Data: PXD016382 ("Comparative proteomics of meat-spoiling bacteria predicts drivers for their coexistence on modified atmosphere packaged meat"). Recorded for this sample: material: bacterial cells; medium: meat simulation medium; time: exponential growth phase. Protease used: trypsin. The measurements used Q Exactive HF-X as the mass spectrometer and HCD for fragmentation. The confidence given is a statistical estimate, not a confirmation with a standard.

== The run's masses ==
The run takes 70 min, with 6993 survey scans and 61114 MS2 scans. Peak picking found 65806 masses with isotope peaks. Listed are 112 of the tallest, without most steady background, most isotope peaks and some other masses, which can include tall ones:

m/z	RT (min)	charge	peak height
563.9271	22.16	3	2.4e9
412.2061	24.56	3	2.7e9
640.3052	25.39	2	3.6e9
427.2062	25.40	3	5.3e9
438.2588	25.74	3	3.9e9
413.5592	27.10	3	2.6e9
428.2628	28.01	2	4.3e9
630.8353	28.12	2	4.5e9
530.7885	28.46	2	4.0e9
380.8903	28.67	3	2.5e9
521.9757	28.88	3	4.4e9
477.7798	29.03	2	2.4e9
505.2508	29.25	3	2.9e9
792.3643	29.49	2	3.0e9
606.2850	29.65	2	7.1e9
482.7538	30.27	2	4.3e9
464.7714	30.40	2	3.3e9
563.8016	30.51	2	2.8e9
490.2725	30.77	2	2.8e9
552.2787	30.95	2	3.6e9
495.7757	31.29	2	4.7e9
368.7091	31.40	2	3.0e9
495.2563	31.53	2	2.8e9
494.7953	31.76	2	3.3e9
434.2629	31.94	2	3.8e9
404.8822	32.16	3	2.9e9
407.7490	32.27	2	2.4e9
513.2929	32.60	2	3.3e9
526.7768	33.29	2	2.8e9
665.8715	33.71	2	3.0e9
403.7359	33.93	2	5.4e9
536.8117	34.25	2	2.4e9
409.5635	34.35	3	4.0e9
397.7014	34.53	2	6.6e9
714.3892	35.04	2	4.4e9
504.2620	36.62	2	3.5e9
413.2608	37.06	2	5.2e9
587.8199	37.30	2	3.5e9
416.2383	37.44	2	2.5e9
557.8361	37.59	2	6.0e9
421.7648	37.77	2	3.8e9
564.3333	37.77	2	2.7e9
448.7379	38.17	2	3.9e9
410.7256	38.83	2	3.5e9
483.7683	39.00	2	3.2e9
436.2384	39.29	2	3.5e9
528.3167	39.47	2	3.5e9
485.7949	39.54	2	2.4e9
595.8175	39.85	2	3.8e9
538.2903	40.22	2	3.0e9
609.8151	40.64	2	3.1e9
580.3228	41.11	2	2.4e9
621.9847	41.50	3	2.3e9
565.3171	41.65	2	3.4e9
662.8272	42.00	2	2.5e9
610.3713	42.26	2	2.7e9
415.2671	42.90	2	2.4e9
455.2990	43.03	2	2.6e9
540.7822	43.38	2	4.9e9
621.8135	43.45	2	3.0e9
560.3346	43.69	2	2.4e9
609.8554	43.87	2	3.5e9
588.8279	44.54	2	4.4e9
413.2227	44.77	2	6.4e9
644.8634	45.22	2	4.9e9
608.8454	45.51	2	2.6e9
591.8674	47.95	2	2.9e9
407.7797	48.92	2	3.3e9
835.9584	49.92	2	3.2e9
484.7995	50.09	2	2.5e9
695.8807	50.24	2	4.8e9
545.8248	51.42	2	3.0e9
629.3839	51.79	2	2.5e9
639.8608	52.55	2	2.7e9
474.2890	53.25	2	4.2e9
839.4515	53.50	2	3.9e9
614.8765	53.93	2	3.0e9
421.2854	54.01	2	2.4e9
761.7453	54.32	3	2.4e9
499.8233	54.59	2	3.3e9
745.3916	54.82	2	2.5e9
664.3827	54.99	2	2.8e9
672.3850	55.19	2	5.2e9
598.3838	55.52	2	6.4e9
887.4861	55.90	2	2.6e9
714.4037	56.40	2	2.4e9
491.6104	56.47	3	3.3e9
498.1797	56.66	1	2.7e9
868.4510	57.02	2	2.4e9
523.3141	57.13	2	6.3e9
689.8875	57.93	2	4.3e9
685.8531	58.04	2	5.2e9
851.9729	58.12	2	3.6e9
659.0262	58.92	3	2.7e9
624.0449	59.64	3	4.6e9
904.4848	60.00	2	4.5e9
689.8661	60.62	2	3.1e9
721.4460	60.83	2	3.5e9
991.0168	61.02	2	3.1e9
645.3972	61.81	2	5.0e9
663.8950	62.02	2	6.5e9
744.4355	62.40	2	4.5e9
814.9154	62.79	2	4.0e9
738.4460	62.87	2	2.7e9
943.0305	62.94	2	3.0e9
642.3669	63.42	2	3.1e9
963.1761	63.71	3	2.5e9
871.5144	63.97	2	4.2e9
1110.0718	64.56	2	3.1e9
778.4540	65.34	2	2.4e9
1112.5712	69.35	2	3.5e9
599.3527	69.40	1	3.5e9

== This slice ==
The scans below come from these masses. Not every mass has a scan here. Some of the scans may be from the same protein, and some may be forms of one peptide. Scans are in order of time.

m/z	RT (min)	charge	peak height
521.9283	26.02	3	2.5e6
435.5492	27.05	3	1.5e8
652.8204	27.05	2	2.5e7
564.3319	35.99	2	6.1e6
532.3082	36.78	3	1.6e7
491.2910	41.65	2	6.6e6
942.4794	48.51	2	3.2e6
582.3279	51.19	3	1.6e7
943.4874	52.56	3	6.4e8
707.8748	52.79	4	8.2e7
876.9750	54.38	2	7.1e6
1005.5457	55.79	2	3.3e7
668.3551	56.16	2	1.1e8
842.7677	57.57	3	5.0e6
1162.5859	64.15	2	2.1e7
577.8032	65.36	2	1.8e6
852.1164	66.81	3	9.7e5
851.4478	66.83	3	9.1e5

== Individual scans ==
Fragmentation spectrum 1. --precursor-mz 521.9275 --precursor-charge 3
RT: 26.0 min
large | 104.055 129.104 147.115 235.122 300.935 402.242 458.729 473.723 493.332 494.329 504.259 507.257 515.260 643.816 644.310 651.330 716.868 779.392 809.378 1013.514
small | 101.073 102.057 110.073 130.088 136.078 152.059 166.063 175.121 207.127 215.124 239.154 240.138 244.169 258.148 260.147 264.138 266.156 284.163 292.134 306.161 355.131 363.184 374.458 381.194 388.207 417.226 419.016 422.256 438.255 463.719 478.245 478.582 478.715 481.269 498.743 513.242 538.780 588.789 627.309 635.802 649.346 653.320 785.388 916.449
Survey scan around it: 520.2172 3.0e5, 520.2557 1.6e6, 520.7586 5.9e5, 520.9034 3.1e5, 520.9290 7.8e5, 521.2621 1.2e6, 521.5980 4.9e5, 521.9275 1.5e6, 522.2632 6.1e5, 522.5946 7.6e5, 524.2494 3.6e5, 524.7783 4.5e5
Top candidate: MKQYPHQFSGGQR (secure, 99%)
Protein: ABC transporter ATP-binding protein (MX635_07700, A0AAW8RDT0)
Ions assigned:
- y11-NH3++, 644.310
- y6, 651.330
- y9++, 507.257
- y11-H2O++, 643.816
- y5, 504.259
- y8++, 458.729
- y7, 779.392
- y12++, 716.868
- imm M, 104.055
- y9, 1013.514
- b2, 260.147
- imm H, 110.073
- y4, 417.226
- y10++, 588.789
- b3, 388.207
- y9-NH3++, 498.743
- imm Y, 136.078
- imm Q, 101.073
- b6, 785.388
- y1, 175.121
- y12+++ M+1, 478.582
- y12+++, 478.245
- y8, 916.449
- y7-H2O++, 381.194
- internal-PHQ, 363.184
- internal-FSG, 292.134

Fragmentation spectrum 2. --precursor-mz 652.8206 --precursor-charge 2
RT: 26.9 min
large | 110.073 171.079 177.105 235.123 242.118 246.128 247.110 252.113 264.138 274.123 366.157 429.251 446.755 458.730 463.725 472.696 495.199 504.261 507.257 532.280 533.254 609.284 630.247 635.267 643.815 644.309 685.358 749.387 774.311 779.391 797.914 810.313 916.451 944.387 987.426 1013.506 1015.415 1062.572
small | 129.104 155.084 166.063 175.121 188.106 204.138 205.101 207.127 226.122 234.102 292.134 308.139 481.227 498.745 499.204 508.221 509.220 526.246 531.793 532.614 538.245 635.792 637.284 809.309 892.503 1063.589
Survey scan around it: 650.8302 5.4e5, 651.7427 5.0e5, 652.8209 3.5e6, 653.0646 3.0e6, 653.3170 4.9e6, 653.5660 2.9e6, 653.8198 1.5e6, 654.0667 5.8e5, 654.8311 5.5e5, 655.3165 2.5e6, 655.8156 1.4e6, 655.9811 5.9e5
Compared with scan 1, the neutral mass is about 259.13 Da lighter. Recurring here: scan 1's y1, y5, y7, y8, y8++, y9 and y9++. Moved by the same mass: scan 1's b6 to 526.246 (b4 here).
Top candidate: QYPHQFSGGQR (secure, 99%)
Protein: ABC transporter ATP-binding protein (MX635_07700, A0AAW8RDT0)
Ions assigned:
- parent-NH3++, 644.309
- y9++, 507.257
- y9, 1013.506
- parent-H2O++, 643.815
- y7, 779.391
- y8++, 458.730
- a2, 264.138
- internal-PH, 235.123
- imm H, 110.073
- b2-H2O, 274.123
- y8, 916.451
- y5, 504.261
- b4-NH3, 509.220
- b2, 292.134
- b5-NH3, 637.284
- internal-PH-CO, 207.127
- y1, 175.121
- y9-NH3++, 498.745
- b4, 526.246

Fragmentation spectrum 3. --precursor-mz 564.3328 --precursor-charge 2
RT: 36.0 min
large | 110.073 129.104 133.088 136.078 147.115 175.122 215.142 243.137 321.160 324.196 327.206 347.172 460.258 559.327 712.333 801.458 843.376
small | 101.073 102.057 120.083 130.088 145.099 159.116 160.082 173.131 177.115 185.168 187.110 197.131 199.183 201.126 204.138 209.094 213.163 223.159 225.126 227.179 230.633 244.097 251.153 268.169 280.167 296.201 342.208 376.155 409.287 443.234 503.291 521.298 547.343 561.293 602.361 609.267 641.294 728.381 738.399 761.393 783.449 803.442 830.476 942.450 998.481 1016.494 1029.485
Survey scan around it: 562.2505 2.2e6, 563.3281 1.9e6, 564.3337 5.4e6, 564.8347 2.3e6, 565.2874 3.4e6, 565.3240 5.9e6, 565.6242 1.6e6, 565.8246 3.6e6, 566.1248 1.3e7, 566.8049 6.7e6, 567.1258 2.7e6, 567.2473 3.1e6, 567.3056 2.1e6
Top candidate: unassigned

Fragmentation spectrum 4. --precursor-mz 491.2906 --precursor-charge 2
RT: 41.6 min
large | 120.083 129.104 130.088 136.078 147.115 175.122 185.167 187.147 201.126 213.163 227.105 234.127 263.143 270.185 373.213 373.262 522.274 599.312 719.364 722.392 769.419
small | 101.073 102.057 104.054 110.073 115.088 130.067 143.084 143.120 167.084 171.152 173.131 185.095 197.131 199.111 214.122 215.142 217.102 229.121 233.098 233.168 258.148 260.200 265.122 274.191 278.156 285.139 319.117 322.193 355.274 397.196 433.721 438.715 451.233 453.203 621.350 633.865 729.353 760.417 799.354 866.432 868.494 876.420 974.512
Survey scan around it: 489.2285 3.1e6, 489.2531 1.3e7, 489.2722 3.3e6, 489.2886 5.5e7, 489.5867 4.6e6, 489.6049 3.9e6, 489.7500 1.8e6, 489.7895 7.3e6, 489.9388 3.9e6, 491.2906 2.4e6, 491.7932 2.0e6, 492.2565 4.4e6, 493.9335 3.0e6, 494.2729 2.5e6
Top candidate: LVGLPEPEK (secure, 99%)
Protein: ABC transporter ATP-binding protein (MX635_07700, A0AAW8RDT0)
Ions assigned:
- a2, 185.167
- y7, 769.419
- y3, 373.213
- y5, 599.312
- y1, 147.115
- b3, 270.185
- b2, 213.163
- y1-H2O, 129.104
- y1-NH3, 130.088
- y8, 868.494
- imm E, 102.057
- y2-H2O, 258.148
- internal-PEPE, 453.203

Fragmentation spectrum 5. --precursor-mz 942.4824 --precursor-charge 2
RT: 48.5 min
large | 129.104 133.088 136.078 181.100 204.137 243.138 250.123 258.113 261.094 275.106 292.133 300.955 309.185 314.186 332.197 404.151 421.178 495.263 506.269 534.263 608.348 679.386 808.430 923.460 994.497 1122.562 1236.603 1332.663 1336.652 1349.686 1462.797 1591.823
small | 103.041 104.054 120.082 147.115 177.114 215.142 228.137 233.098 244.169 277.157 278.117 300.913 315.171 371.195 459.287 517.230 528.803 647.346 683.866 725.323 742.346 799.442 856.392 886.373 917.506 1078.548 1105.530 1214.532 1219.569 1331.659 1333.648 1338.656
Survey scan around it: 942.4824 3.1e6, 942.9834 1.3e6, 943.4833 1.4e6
Top candidate: YQEIINQADEALYQGK via the M+1 peak (secure, 99%)
Protein: GGDEF domain-containing protein (CKN69_12860, A0A7Z8CX39)
Ions assigned:
- b3, 421.178
- b2, 292.133
- imm Y, 136.078
- y11, 1236.603
- b4, 534.263
- y4, 495.263
- y12, 1349.686
- y2, 204.137
- y9, 994.497
- y3, 332.197
- y5, 608.348
- b2-NH3, 275.106
- y8, 923.460
- y6, 679.386
- a4, 506.269
- internal-QE, 258.113
- y12-NH3, 1332.663
- y10, 1122.562
- y7, 808.430
- y1-H2O, 129.104
- y3-H2O, 314.186
- internal-EI, 243.138
- b3-NH3, 404.151
- y14, 1591.823
- y1, 147.115
- y3-NH3, 315.171
- internal-QEI, 371.195
- y11-NH3, 1219.569
- y10-NH3, 1105.530
- internal-EI-CO, 215.142
- b5, 647.346
- internal-IN, 228.137
- internal-LY, 277.157

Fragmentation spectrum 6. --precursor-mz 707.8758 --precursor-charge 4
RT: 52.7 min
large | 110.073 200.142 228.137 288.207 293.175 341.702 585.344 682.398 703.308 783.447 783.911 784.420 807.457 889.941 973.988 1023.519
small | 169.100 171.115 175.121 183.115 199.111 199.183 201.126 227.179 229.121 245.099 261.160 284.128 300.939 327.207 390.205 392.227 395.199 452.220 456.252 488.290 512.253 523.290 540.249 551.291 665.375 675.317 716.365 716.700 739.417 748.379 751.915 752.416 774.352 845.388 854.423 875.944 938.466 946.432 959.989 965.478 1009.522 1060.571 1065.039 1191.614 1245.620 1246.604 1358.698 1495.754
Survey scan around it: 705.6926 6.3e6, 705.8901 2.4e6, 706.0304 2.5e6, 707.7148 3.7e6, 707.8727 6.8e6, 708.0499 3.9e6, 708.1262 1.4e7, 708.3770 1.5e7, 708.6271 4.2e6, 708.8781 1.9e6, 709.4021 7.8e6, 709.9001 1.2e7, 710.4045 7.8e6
Top candidate: VSDTHYAATWLLHPDAPAVTPPAEIR (secure, 99%)
Protein: ABC transporter ATP-binding protein (MX635_07700, A0AAW8RDT0)
Ions assigned:
- y6, 682.398
- y6++, 341.702
- y5, 585.344
- b18++, 973.988
- b16++, 889.941
- y5++, 293.175
- y7, 783.447
- y2, 288.207
- imm H, 110.073
- b19++, 1023.519
- b6, 703.308
- internal-PDAPA, 452.220
- b5, 540.249
- b12, 1358.698
- y1, 175.121
- b15++, 854.423
- y4, 488.290
- b7, 774.352
- b8, 845.388
- a5, 512.253
- internal-AV, 171.115
- b13, 1495.754
- y7++, 392.227
- b3-H2O, 284.128
- b13++, 748.379
- internal-LL-CO, 199.183
- internal-PPAE, 395.199
- internal-LL, 227.179
- y6-NH3, 665.375
- internal-PDAPAV, 551.291
- b20+++ M+1, 716.700
- b2-H2O, 169.100
- b20-H2O++, 1065.039
- internal-TP, 199.111
- b9, 946.432
- b17++, 938.466
- internal-VT, 201.126
- internal-VT-H2O, 183.115
- a6, 675.317
- b20+++, 716.365

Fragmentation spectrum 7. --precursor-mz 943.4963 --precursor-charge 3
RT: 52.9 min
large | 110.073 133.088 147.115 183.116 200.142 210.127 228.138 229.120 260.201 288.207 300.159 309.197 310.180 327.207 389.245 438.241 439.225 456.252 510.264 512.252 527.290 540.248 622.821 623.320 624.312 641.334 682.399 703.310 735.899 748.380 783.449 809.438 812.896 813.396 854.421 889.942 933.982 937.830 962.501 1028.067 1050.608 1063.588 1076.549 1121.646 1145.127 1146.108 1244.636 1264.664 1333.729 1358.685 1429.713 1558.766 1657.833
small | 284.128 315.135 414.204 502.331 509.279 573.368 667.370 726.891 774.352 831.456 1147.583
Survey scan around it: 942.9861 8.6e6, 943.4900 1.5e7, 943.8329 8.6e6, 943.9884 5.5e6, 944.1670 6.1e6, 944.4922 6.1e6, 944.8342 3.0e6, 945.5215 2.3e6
The same neutral mass as scan 6, in a different charge state and at about the same time. Recurring here: that scan's b7, b12, b13++, b15++, b16++, y2, y6 and y7.
Top candidate: VSDTHYAATWLLHPDAPAVTPPAEIR (probable, 90%)
Protein: ABC transporter ATP-binding protein (MX635_07700, A0AAW8RDT0)
Ions assigned:
- y13, 1333.729
- imm H, 110.073
- b12, 1358.685
- y10, 1050.608
- y20++, 1063.588
- y21++, 1145.127
- y6, 682.399
- b13++, 748.380
- b5, 540.248
- b6, 703.310
- y11, 1121.646
- y14++, 735.899
- y2, 288.207
- y7, 783.449
- a5, 512.252
- b16++, 889.942
- b15++, 854.421
- y19++, 1028.067
- y14-H2O++, 726.891
- y13++, 667.370
- b7, 774.352
- b3-H2O, 284.128
Another precursor seems to contribute: QVVEANPANMEEALEIK/2 at m/z 942.98, with y1 147.115, b2 228.138, y2 260.201, b3 327.207, y3 389.245, b4 456.252, y4 502.331, b5 527.290, y5 573.368, b6 641.334, y7 831.456, y8 962.501, y9 1076.549, y10 1147.583, y11 1244.636, y13 1429.713, y14 1558.766, y15 1657.833

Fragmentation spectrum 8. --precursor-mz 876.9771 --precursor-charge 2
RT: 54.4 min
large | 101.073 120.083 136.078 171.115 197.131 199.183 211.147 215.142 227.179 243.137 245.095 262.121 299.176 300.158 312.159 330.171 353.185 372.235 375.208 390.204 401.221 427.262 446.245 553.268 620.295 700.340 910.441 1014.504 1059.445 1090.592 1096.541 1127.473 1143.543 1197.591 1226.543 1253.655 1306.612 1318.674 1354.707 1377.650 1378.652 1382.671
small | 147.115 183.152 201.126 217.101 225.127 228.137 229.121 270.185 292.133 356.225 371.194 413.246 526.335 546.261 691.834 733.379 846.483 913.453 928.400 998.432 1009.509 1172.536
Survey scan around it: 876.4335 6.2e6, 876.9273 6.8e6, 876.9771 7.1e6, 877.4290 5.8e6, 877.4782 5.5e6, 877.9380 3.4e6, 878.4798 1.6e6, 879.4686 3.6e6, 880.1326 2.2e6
Top candidate: VAVETYPFILSEEQK (probable, 90%)
Protein: GGDEF domain-containing protein (CKN69_12860, A0A7Z8CX39)
Ions assigned:
- y9, 1090.592
- imm F, 120.083
- imm Q, 101.073
- b2, 171.115
- imm Y, 136.078
- y10, 1253.655
- y11, 1354.707
- y5, 620.295
- y6, 733.379
- b3, 270.185
- y1, 147.115
Another precursor seems to contribute: FNLAYETNVFYQDK/2 at m/z 876.43, with b2 262.121, b3 375.208, y3 390.204, b4 446.245, y4 553.268, y5 700.340, y7 913.453, y8 1014.504, y9 1143.543, y10 1306.612, y11 1377.650

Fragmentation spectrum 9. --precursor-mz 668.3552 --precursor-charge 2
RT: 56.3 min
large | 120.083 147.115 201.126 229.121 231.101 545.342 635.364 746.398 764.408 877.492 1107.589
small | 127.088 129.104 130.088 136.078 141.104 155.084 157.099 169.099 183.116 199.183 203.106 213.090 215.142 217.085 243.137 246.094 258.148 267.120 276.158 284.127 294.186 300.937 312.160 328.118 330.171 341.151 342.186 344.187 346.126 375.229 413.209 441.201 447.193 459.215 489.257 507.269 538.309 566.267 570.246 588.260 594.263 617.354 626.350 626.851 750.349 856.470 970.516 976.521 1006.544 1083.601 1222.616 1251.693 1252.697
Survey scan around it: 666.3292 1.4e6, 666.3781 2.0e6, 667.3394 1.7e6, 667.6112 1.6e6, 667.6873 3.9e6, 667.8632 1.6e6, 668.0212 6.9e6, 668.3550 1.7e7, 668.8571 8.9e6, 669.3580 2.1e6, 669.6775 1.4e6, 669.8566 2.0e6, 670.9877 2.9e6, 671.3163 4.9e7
Top candidate: IDTELEPPFFK (secure, 99%)
Protein: ABC transporter ATP-binding protein (MX635_07700, A0AAW8RDT0)
Ions assigned:
- y5, 635.364
- b2, 229.121
- y7, 877.492
- internal-TE, 231.101
- imm F, 120.083
- y6, 764.408
- a2, 201.126
- y9, 1107.589
- y1, 147.115
- y6-H2O, 746.398
- b4, 459.215
- y4, 538.309
- internal-TE-CO, 203.106
- y10, 1222.616
- y1-H2O, 129.104
- b3, 330.171
- b4-H2O, 441.201
- y8, 1006.544
- internal-EL, 243.137
- b3-H2O, 312.160
- y2, 294.186
- y1-NH3, 130.088
- internal-PPFF, 489.257
- internal-TEL, 344.187
- internal-DT, 217.085
- internal-PPF, 342.186
- internal-TE-H2O, 213.090
- internal-EL-CO, 215.142

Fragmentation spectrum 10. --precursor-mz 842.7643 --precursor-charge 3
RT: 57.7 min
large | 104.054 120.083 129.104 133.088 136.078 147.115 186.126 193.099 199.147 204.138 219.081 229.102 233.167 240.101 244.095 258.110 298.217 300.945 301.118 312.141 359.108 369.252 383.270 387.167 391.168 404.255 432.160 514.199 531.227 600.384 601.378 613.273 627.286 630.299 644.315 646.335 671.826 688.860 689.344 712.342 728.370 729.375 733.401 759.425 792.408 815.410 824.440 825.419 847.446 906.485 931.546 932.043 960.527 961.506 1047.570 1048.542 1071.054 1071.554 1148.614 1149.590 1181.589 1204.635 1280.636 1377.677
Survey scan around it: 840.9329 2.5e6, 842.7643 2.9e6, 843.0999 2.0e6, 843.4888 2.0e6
Top candidate: GKEIAM[Oxidation]IFQDPMTSLNPTMSIGK via the M+1 peak (secure, 99%)
Protein: ABC transporter ATP-binding protein (MX635_07700, A0AAW8RDT0)
Ions assigned:
- y7, 733.401
- y8, 847.446
- b10, 1149.590
- imm F, 120.083
- y11, 1148.614
- y2, 204.138
- y4, 404.255
- y10, 1047.570
- y1-H2O, 129.104
- b7, 759.425
- y9, 960.527
- b22-NH3++, 1181.589
- y1, 147.115
- internal-FQD, 391.168
- y13++, 688.860
- b2, 186.126
- b6, 646.335
- internal-PMTSLN, 644.315
- b8, 906.485
- b12++, 689.344
- b12, 1377.677
- imm M, 104.054

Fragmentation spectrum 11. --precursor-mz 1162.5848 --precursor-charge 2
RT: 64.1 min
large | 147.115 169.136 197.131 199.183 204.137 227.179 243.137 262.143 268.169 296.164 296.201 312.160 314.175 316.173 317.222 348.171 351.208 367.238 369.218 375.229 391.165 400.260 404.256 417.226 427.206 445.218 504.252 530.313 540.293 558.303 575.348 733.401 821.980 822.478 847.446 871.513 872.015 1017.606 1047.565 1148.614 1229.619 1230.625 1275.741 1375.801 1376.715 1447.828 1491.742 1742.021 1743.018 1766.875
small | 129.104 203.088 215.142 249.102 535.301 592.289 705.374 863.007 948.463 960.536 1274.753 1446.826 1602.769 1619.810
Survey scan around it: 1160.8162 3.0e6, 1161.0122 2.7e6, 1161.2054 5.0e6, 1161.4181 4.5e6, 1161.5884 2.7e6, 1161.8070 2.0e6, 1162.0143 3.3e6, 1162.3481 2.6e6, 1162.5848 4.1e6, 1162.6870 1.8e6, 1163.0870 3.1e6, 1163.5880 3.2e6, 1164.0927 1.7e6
Top candidate: EIAMIFQDPMTSLNPTMSIGK (secure, 99%)
Protein: ABC transporter ATP-binding protein (MX635_07700, A0AAW8RDT0)
Ions assigned:
- y13, 1376.715
- b4, 445.218
- b3, 314.175
- y7, 733.401
- y14, 1491.742
- y4, 404.256
- b5, 558.303
- y8, 847.446
- b4-H2O, 427.206
- y16, 1766.875
- b3-H2O, 296.164
- y2, 204.137
- y10, 1047.565
- internal-FQD, 391.165
- b2, 243.137
- b5-H2O, 540.293
- internal-IAM, 316.173
- y11, 1148.614
- y1, 147.115
- internal-IFQD, 504.252
- y3, 317.222
- y15-NH3, 1602.769
- a2, 215.142
- y15, 1619.810
- y9, 960.536
- b8, 948.463
- internal-AM, 203.088
- y5, 535.301
- y1-H2O, 129.104
- b6, 705.374

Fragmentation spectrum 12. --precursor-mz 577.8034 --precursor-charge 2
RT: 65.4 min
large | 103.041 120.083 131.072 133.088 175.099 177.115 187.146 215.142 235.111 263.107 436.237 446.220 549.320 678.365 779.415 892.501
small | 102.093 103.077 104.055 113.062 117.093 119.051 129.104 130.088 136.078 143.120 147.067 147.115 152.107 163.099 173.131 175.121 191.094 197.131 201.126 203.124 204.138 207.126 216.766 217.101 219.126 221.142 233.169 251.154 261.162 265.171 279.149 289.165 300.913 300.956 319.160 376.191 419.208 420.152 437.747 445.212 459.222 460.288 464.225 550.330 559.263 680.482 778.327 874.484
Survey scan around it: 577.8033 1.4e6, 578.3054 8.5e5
Top candidate: DFLTELFNR (secure, 99%)
Protein: GGDEF domain-containing protein (CKN69_12860, A0A7Z8CX39)
Ions assigned:
- a2, 235.111
- y6, 779.415
- b2, 263.107
- y5, 678.365
- y7, 892.501
- y4, 549.320
- internal-LT-CO, 187.146
- imm F, 120.083
- y3, 436.237
- internal-LT, 215.142
- y1, 175.121
- y7-H2O++, 437.747
- b3, 376.191
- internal-LT-H2O, 197.131
- y7-H2O, 874.484
- y2, 289.165
- internal-FL-CO, 233.169
- internal-FL, 261.162
- y3-NH3, 419.208

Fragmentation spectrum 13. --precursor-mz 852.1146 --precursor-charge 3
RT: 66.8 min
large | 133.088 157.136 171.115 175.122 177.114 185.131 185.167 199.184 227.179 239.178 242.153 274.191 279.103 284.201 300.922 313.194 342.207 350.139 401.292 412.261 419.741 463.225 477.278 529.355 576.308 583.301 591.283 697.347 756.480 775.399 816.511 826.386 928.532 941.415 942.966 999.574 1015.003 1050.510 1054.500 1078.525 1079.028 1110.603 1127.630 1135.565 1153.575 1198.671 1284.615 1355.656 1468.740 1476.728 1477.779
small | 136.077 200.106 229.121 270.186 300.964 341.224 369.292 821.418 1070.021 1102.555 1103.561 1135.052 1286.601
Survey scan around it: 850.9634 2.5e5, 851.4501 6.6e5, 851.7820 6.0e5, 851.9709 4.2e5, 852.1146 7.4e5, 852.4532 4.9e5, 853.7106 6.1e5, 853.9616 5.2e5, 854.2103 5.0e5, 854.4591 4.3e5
Top candidate: IAVLGAGSWGTALAMVLDENGHDVR via the M+2 peak (secure, 99%)
Protein: Glycerol-3-phosphate dehydrogenase [NAD(P)+] (gpsA, A0A7Z8D0U1)
Ions assigned:
- b2, 185.131
- b3, 284.201
- y21++ M+1, 1079.028
- y2, 274.191
- y9, 1054.500
- y12, 1355.656
- y1, 175.122
- y8, 941.415
- y10, 1153.575
- y10-H2O, 1135.565
- a2, 157.136
- y11, 1284.615
- y21++, 1078.525
- y7, 826.386
- y13, 1468.740
- y6, 697.347
- y5, 583.301
- internal-LGA, 242.153
- internal-AVLG, 341.224
- internal-VLG, 270.186
- y21-NH3++, 1070.021

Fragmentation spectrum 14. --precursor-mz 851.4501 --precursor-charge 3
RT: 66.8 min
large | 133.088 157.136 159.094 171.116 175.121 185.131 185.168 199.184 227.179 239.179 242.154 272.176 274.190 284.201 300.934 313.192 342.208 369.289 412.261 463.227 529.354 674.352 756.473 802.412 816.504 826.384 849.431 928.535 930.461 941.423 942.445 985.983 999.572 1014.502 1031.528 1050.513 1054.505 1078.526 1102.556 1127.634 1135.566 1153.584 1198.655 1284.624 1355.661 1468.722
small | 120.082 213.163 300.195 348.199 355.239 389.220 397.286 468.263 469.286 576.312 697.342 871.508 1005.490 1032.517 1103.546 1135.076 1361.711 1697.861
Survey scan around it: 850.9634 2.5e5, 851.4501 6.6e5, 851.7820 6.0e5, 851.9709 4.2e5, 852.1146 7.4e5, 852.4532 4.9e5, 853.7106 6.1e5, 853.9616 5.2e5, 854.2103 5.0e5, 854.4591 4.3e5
Top candidate: IAVLGAGSWGTALAMVLDENGHDVR (secure, 99%)
Protein: Glycerol-3-phosphate dehydrogenase [NAD(P)+] (gpsA, A0A7Z8D0U1)
Ions assigned:
- b2, 185.131
- b3, 284.201
- y9, 1054.505
- y21++, 1078.526
- y2, 274.190
- y11, 1284.624
- y12, 1355.661
- y10, 1153.584
- y8, 941.423
- internal-VL-CO, 185.168
- y1, 175.121
- a2, 157.136
- y19++, 1014.502
- y10-H2O, 1135.566
- internal-AV, 171.116
- y16++, 849.431
- y7, 826.384
- imm W, 159.094
- y13, 1468.722
- a4, 369.289
- internal-LGA, 242.154
- y18++, 985.983
- y3, 389.220
- y6, 697.342
- internal-VL, 213.163
- b4, 397.286
- y16, 1697.861
- y22++, 1135.076
- y19-H2O++, 1005.490
Another precursor seems to contribute: LLDYAQAGDNIGALLR/2 at m/z 851.97, with b2 227.179, b3 342.208, y5 529.354, b5 576.312, y8 871.508, y9 928.535, y10 999.572, y11 1127.634

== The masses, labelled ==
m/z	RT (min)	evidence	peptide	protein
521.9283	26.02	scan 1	MKQYPHQFSGGQR	ABC transporter ATP-binding protein (A0AAW8RDT0)
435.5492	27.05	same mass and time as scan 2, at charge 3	QYPHQFSGGQR	ABC transporter ATP-binding protein (A0AAW8RDT0)
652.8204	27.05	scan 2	QYPHQFSGGQR	ABC transporter ATP-binding protein (A0AAW8RDT0)
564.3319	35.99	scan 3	unknown	-
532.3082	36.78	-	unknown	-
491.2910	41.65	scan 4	LVGLPEPEK	ABC transporter ATP-binding protein (A0AAW8RDT0)
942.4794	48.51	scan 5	YQEIINQADEALYQGK via the M+1 peak	GGDEF domain-containing protein (A0A7Z8CX39)
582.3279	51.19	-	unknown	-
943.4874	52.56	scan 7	VSDTHYAATWLLHPDAPAVTPPAEIR	ABC transporter ATP-binding protein (A0AAW8RDT0)
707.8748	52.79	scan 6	VSDTHYAATWLLHPDAPAVTPPAEIR	ABC transporter ATP-binding protein (A0AAW8RDT0)
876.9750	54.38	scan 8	VAVETYPFILSEEQK	GGDEF domain-containing protein (A0A7Z8CX39)
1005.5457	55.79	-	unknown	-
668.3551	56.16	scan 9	IDTELEPPFFK	ABC transporter ATP-binding protein (A0AAW8RDT0)
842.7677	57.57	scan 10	GKEIAM[Oxidation]IFQDPMTSLNPTMSIGK via the M+1 peak	ABC transporter ATP-binding protein (A0AAW8RDT0)
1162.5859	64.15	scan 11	EIAMIFQDPMTSLNPTMSIGK	ABC transporter ATP-binding protein (A0AAW8RDT0)
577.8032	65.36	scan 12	DFLTELFNR	GGDEF domain-containing protein (A0A7Z8CX39)
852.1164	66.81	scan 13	IAVLGAGSWGTALAMVLDENGHDVR via the M+2 peak	gpsA
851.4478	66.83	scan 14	IAVLGAGSWGTALAMVLDENGHDVR	gpsA

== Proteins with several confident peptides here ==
- Scans 1, 2, 4, 6, 7, 9, 10 and 11: 7 peptides of ABC transporter ATP-binding protein (MX635_07700, A0AAW8RDT0). These scans cover residues 89-111, 138-146, 148-160 and 298-334 of its 375 residues.
- Scans 5, 8 and 12: 3 peptides of GGDEF domain-containing protein (CKN69_12860, A0A7Z8CX39). These scans cover residues 198-206, 296-310 and 329-344 of its 357 residues.